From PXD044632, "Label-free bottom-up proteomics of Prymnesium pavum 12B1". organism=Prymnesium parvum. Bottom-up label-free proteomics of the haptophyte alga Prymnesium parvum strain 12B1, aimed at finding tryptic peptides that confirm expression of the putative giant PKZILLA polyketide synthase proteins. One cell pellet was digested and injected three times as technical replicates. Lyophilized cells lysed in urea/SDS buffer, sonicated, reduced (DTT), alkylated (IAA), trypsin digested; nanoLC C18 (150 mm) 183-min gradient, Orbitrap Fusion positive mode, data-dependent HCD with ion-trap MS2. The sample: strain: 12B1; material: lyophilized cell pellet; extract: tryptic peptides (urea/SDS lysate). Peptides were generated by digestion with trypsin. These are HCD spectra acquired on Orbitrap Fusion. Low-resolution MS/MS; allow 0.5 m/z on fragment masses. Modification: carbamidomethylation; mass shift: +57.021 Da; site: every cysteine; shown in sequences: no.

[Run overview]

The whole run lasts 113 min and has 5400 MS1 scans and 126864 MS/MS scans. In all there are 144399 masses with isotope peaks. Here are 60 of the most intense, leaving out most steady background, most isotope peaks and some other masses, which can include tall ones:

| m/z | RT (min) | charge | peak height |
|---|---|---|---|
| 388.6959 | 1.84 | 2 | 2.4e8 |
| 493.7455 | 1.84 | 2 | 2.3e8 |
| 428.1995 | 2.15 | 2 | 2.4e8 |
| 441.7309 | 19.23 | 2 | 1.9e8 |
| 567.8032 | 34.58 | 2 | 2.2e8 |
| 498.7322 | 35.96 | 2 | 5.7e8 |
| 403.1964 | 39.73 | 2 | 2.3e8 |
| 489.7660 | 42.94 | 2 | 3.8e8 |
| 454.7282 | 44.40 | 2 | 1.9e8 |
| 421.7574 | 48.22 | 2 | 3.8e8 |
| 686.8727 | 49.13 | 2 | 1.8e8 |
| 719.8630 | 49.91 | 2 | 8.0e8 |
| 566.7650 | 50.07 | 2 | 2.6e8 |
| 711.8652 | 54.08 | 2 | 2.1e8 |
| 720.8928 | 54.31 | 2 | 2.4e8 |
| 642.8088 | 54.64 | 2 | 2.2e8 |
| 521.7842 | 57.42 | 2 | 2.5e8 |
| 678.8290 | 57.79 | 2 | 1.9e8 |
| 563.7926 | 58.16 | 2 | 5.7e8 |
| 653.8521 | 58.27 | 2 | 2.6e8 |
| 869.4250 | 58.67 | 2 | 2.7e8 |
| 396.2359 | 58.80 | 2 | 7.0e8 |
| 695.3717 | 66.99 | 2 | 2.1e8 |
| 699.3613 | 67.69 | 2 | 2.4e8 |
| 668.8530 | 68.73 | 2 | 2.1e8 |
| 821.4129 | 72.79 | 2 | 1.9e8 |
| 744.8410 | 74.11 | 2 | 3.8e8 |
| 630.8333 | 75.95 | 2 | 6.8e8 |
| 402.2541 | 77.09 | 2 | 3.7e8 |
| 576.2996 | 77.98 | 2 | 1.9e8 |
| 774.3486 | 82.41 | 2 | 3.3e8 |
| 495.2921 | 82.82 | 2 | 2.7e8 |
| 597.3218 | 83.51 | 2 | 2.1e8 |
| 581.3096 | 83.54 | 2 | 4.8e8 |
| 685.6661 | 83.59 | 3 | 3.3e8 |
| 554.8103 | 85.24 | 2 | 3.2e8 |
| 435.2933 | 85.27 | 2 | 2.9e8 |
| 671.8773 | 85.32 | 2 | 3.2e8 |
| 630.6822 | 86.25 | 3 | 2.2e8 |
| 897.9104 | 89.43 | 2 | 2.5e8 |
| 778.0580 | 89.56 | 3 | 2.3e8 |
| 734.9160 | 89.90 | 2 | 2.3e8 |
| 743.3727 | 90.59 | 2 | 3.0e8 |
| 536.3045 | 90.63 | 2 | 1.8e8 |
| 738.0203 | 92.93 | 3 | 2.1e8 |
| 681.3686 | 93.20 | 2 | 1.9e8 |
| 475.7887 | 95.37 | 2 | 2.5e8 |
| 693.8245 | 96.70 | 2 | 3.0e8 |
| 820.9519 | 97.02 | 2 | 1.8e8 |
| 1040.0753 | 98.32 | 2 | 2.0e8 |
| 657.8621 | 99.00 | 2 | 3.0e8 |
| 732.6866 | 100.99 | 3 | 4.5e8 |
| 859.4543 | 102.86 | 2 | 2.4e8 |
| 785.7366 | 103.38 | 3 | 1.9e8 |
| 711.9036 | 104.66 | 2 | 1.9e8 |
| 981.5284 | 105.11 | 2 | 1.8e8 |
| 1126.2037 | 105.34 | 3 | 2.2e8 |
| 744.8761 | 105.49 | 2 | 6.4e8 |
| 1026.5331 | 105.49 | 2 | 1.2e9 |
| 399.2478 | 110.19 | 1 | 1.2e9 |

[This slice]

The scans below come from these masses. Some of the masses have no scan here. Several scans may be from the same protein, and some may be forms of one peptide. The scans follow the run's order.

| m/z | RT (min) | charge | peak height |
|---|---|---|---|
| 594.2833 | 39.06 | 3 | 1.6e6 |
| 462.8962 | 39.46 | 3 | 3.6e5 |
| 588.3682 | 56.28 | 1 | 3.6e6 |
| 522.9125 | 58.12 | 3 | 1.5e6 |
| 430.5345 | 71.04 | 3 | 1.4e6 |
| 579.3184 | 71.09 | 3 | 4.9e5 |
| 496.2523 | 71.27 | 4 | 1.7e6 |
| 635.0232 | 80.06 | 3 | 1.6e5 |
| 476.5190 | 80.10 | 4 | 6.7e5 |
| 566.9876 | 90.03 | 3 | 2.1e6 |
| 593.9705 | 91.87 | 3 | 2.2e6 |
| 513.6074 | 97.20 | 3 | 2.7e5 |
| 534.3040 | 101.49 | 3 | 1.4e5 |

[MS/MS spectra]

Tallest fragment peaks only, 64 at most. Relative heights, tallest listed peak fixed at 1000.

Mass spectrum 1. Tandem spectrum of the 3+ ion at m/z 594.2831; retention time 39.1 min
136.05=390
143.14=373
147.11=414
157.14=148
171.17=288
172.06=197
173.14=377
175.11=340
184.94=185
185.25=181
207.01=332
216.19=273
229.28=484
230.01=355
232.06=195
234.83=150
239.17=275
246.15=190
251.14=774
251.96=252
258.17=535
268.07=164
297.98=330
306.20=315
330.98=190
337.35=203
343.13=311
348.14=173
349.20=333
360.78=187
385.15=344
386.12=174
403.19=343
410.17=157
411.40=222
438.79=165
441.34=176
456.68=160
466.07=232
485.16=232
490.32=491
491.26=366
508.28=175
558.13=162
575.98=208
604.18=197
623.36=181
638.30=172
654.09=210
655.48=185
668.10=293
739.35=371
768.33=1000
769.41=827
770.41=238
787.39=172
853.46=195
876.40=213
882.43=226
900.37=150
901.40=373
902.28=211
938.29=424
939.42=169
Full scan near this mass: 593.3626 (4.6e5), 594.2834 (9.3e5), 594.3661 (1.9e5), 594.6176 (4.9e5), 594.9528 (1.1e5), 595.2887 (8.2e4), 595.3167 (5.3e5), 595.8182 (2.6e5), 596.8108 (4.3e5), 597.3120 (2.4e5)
Interpretation: SKNNNLGDGIDYSQQK
Confidence: very high
Peaks accounted for: 136.05 [immonium Y] | 147.11 [y1] | 216.19 [b2] | 385.15 [y3-18 or y6^2] | 403.19 [y3] | 441.34 [y7^2] | 490.32 [y4] | 558.13 [b5] | 768.33 [y6] | 882.43 [b9-18] | 900.37 [b9] | 938.29 [y8] | 939.42 [y8 13C]

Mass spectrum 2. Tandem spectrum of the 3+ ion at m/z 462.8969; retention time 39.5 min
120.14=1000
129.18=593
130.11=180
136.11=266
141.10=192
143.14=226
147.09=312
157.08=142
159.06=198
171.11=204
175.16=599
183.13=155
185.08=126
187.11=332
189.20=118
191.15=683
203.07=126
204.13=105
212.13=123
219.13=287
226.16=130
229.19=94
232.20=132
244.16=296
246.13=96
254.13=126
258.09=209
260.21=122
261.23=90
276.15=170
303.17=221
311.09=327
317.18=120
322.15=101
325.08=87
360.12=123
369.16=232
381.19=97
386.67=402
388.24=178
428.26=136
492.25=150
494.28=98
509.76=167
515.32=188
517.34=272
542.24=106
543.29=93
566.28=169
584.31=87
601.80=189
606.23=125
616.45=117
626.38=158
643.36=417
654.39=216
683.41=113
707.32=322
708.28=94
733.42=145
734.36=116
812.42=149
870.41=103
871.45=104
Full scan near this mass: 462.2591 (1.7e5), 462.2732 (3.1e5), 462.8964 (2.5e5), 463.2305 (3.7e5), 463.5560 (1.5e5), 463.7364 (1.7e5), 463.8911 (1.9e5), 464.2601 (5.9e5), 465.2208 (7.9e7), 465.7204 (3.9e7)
Interpretation: not identified

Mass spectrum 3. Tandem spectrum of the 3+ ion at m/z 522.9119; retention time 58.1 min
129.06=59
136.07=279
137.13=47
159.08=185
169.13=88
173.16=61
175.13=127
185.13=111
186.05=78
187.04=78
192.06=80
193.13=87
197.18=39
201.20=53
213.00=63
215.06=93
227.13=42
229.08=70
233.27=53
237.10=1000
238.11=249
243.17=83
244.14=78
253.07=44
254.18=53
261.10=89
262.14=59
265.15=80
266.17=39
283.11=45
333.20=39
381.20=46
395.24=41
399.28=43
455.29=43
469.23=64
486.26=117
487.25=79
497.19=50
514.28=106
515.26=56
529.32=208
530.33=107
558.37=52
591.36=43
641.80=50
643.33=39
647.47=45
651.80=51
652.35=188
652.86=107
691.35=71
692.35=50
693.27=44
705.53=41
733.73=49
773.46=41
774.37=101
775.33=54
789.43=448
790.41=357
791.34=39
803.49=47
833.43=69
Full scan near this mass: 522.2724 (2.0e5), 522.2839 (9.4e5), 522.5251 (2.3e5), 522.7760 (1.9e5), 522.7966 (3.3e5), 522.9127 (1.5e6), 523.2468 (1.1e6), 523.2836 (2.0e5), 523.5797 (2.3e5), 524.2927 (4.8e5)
Interpretation: TYFNDHPYPVASR
Confidence: very high
Peaks accounted for: 136.07 [immonium Y] | 175.13 [y1] | 237.10 [a2] | 265.15 [b2] | 333.20 [y3] | 529.32 [y5] | 651.80 [y11^2] | 789.43 [y7]

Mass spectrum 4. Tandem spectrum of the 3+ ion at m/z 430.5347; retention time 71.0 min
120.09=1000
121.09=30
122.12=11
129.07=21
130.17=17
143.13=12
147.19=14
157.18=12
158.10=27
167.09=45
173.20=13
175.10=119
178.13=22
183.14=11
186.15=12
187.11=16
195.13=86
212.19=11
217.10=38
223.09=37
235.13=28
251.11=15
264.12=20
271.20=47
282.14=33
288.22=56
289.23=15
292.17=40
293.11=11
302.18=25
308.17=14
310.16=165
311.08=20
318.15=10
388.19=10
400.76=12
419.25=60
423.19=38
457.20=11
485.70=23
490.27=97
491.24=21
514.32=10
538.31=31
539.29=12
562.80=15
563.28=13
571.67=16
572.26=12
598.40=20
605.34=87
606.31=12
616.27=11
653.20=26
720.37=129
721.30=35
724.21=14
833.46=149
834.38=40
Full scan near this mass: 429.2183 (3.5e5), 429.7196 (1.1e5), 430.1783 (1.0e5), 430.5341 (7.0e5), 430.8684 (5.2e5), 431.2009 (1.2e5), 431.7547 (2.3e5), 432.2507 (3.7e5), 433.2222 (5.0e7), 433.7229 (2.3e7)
Interpretation: FDGHLDDAMLR
Confidence: very high
Peaks accounted for: 120.09 [immonium F] | 158.10 [y1-17] | 175.10 [y1] | 235.13 [a2] | 271.20 [y2-17] | 288.22 [y2] | 292.17 [a3] | 302.18 [b3-18] | 419.25 [y3] | 485.70 [y8^2] | 490.27 [y4] | 491.24 [y4 13C] | 605.34 [y5] | 606.31 [y5 13C] | 720.37 [y6] | 721.30 [y6 13C] | 833.46 [y7] | 834.38 [y7 13C]

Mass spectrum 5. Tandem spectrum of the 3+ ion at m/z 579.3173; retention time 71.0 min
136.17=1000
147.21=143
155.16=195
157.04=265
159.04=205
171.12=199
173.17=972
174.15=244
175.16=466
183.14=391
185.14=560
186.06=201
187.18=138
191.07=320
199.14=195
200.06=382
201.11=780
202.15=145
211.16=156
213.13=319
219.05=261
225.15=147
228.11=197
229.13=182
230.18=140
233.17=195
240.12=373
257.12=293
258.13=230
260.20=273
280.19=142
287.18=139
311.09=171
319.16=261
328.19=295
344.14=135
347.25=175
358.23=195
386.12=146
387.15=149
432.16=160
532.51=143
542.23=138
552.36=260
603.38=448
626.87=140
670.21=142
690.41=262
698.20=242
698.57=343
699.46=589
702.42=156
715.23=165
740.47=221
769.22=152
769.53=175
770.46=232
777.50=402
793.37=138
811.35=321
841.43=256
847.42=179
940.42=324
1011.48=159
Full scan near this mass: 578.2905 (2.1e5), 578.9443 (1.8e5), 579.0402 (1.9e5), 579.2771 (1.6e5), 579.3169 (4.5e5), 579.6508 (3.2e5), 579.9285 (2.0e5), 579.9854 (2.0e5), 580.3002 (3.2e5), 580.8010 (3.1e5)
Interpretation: VTGAGVAQQIAAHNASKL
Confidence: high
Peaks accounted for: 173.17 [a2] | 183.14 [b2-18] | 201.11 [b2] | 240.12 [b3-18] | 260.20 [y2] | 311.09 [b4-18] | 347.25 [y3] | 386.12 [b5] | 740.47 [y7] | 811.35 [y8]

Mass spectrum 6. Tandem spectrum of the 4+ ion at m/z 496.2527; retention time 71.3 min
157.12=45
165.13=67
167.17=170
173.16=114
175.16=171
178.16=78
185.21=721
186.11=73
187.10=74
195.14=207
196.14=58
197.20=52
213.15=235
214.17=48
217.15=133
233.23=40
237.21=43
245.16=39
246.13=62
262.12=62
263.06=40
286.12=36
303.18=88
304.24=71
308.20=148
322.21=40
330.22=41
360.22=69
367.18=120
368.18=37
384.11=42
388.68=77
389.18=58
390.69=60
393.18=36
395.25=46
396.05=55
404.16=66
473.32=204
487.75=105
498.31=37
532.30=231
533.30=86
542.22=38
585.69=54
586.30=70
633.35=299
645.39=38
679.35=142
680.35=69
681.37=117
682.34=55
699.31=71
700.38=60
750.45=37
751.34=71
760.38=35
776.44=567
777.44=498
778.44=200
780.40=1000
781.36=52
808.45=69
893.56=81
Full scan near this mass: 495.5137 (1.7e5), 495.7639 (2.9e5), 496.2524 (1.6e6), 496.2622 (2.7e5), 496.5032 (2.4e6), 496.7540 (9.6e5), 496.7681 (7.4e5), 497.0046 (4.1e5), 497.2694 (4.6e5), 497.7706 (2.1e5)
Interpretation: FNVHGGSLSIGHPFGATGAR
Confidence: very high
Peaks accounted for: 157.12 [y1-18] | 175.16 [y1] | 246.13 [y2] | 262.12 [b2] | 286.12 [y3-17] | 303.18 [y3] | 404.16 [y4] | 532.30 [y6] | 533.30 [y6 13C] | 633.35 [y13-18^2] | 679.35 [y7] | 680.35 [y7 13C] | 681.37 [b7-18] | 699.31 [b7] | 776.44 [y8]

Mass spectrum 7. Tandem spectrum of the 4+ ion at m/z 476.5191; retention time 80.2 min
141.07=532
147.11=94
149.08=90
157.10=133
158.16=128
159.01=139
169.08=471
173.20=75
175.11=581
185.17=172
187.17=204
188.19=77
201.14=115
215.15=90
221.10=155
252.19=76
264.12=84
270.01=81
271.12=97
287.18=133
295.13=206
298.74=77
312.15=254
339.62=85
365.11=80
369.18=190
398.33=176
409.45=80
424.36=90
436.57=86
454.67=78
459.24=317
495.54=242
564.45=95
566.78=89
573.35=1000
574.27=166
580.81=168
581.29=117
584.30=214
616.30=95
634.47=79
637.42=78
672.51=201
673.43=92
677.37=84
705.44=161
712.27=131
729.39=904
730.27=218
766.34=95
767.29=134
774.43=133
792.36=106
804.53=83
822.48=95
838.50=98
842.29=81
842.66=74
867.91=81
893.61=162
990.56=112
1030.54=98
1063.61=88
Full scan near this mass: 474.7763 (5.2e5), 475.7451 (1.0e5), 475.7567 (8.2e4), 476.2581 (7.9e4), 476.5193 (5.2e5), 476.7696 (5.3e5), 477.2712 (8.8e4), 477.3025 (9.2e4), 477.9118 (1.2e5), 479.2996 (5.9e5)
Interpretation: APAGIRPPLSTLGVNFHR
Confidence: very high
Peaks accounted for: 141.07 [a2] | 169.08 [b2] | 175.11 [y1] | 287.18 [y4^2] | 295.13 [y2-17] | 312.15 [y2] | 365.11 [y6^2] | 459.24 [y3] | 573.35 [y4] | 574.27 [y4 13C] | 616.30 [b13^2] | 729.39 [y6] | 730.27 [y6 13C] | 842.66 [y7] | 867.91 [y16^2] | 1030.54 [y9]

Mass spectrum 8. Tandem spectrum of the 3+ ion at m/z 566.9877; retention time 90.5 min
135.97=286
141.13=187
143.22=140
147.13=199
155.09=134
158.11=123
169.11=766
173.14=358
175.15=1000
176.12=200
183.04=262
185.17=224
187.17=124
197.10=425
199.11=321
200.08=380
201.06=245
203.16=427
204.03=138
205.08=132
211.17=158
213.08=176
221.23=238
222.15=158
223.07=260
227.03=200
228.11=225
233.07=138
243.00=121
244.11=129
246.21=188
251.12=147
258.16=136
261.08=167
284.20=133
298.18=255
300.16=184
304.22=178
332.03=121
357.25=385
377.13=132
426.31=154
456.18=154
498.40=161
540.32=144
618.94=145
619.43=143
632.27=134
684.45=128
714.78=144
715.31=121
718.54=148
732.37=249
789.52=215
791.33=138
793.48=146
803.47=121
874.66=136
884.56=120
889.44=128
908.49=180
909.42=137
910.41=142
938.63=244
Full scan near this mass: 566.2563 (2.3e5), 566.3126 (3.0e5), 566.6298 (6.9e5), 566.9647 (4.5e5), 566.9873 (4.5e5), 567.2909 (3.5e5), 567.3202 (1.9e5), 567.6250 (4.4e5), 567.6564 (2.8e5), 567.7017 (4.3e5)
Interpretation: LAANRSALLESIERR
Confidence: very low
Peaks accounted for: 158.11 [y1-17] | 175.15 [y1] | 185.17 [b2] | 228.11 [a3] | 684.45 [b7] | 789.52 [y6] | 793.48 [y14^2]

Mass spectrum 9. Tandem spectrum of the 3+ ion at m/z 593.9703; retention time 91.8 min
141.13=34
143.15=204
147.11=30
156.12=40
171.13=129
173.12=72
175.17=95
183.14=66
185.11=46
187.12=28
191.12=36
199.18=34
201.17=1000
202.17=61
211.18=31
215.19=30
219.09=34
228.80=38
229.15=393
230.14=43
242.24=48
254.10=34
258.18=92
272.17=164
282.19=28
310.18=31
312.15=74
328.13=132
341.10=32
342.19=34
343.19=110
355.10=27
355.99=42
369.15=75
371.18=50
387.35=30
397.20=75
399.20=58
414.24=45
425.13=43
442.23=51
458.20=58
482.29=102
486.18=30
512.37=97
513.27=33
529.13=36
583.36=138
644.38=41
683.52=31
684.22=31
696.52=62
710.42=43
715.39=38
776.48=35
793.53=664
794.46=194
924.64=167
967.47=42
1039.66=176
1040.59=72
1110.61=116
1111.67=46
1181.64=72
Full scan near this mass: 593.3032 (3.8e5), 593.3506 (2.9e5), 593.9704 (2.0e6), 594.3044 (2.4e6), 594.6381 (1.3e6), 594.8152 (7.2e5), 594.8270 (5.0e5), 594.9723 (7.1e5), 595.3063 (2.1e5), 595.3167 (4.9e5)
Interpretation: DIVAAEAADMPLASLHR
Confidence: very high
Peaks accounted for: 175.17 [y1] | 201.17 [a2] | 211.18 [b2-18] | 229.15 [b2] | 310.18 [b3-18] | 312.15 [y2] | 328.13 [b3] | 399.20 [b4] | 512.37 [y4] | 513.27 [y4 13C] | 583.36 [y5] | 696.52 [y6] | 793.53 [y7] | 794.46 [y7 13C] | 924.64 [y8] | 1039.66 [y9] | 1040.59 [y9 13C] | 1110.61 [y10] | 1111.67 [y10 13C] | 1181.64 [y11]

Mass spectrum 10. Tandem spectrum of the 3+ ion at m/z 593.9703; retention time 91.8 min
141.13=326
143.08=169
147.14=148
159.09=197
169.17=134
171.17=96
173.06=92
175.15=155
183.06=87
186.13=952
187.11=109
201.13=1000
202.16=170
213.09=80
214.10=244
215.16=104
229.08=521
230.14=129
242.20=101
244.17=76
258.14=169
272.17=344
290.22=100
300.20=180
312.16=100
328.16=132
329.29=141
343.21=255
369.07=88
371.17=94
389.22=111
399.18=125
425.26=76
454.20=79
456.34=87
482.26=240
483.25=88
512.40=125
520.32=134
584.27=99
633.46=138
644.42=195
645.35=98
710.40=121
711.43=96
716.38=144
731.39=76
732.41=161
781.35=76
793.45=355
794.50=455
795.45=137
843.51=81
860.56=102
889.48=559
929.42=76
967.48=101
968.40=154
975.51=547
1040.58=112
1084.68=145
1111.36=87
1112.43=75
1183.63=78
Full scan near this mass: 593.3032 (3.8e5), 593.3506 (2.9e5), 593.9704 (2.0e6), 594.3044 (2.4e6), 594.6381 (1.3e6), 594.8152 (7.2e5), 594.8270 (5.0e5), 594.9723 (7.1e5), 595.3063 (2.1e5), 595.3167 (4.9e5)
Same precursor as scan 9 and at about the same time. Recurring here: that scan's b2, b3, b4, y1, y2, y4 and y7.
Interpretation: DIVAAEAADMPLASLHR
Confidence: very high
Peaks accounted for: 175.15 [y1] | 201.13 [a2] | 213.09 [y3^2] | 229.08 [b2] | 300.20 [a3 or b6^2] | 312.16 [y2] | 328.16 [b3] | 399.18 [b4] | 425.26 [y3] | 512.40 [y4] | 520.32 [y9^2] | 793.45 [y7] | 794.50 [b16-18^2] | 1084.68 [b11]

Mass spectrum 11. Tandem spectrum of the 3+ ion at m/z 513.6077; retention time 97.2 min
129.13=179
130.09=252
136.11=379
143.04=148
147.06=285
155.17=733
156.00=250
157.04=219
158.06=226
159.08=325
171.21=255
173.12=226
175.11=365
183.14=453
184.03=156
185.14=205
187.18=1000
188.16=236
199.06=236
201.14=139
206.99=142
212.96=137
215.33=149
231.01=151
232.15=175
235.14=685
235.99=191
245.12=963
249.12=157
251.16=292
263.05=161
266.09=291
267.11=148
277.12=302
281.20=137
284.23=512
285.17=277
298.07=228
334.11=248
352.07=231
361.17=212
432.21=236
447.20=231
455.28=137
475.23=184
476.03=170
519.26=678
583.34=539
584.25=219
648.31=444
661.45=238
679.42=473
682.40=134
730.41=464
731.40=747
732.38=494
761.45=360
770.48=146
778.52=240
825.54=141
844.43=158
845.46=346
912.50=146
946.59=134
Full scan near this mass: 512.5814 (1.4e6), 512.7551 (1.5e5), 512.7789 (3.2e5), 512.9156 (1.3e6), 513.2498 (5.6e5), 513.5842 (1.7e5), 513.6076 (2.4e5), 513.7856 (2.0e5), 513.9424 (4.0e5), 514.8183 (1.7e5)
Interpretation: LHTLVDVLESAEGR
Confidence: very high
Peaks accounted for: 158.06 [y1-17] | 175.11 [y1] | 232.15 [y2] | 251.16 [b2] | 361.17 [y3] | 432.21 [y4] | 519.26 [y5] | 648.31 [y6] | 679.42 [b6] | 761.45 [y7] | 778.52 [b7]

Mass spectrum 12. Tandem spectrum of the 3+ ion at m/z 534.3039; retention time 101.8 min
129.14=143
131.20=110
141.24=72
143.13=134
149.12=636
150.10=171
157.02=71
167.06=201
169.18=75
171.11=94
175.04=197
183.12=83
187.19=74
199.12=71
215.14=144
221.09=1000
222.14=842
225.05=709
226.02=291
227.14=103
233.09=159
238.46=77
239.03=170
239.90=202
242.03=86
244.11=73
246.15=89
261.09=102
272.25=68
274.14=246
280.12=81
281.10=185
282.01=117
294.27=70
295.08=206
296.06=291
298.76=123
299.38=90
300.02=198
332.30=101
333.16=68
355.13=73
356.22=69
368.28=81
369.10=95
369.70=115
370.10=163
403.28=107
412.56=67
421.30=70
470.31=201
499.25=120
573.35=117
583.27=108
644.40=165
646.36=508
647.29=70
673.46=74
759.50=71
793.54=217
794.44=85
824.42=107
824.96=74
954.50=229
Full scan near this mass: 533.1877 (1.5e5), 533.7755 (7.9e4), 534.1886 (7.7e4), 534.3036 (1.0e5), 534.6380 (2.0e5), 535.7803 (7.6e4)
Interpretation: LFAATPSAVVAAVAANK
Confidence: high
Peaks accounted for: 129.14 [y1-18] | 131.20 [y2^2 or b2^2] | 233.09 [a2] | 261.09 [y2 or b2] | 332.30 [y3 or b3] | 403.28 [y4 or b4] | 470.31 [b10-18^2] | 573.35 [y6] | 583.27 [b6-18] | 644.40 [y7] | 759.50 [b8]

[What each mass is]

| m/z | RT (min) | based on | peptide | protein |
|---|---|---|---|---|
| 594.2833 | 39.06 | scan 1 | SKNNNLGDGIDYSQQK | Uncharacterized protein (A0AB34IVV2) |
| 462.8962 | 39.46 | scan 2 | unknown | - |
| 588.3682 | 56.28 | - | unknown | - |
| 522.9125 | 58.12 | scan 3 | TYFNDHPYPVASR | Alpha-glucosidase (A0AB34K0R0) |
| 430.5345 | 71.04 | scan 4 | FDGHLDDAMLR | Uncharacterized protein (A0AB34JST7) |
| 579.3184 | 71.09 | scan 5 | VTGAGVAQQIAAHNASKL | NAD(P)-binding domain-containing protein (A0AB34J5E6) |
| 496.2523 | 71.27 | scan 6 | FNVHGGSLSIGHPFGATGAR | acetyl-CoA C-acyltransferase (A0AB34K0Q0) |
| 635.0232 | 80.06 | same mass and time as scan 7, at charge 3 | APAGIRPPLSTLGVNFHR | 4-hydroxy-tetrahydrodipicolinate synthase (A0AB34J250) |
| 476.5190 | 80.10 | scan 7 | APAGIRPPLSTLGVNFHR | 4-hydroxy-tetrahydrodipicolinate synthase (A0AB34J250) |
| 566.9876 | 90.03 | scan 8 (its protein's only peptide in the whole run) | LAANRSALLESIERR (only a guess) | VWFA domain-containing protein (A0AB34JS54), if the peptide is right (rests on one peptide) |
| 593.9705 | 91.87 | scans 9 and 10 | DIVAAEAADMPLASLHR | 4-hydroxy-tetrahydrodipicolinate synthase (A0AB34J250) |
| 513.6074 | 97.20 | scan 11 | LHTLVDVLESAEGR | 4-hydroxy-tetrahydrodipicolinate synthase (A0AB34J250) |
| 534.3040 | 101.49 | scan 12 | LFAATPSAVVAAVAANK | Xanthine dehydrogenase (A0AB34ITR4) |

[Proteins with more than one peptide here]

- Scans 7, 9, 10 and 11: 3 peptides of 4-hydroxy-tetrahydrodipicolinate synthase (AB1Y20_006265, A0AB34J250). These scans cover residues 266-282, 303-320 and 420-433 of its 442 residues.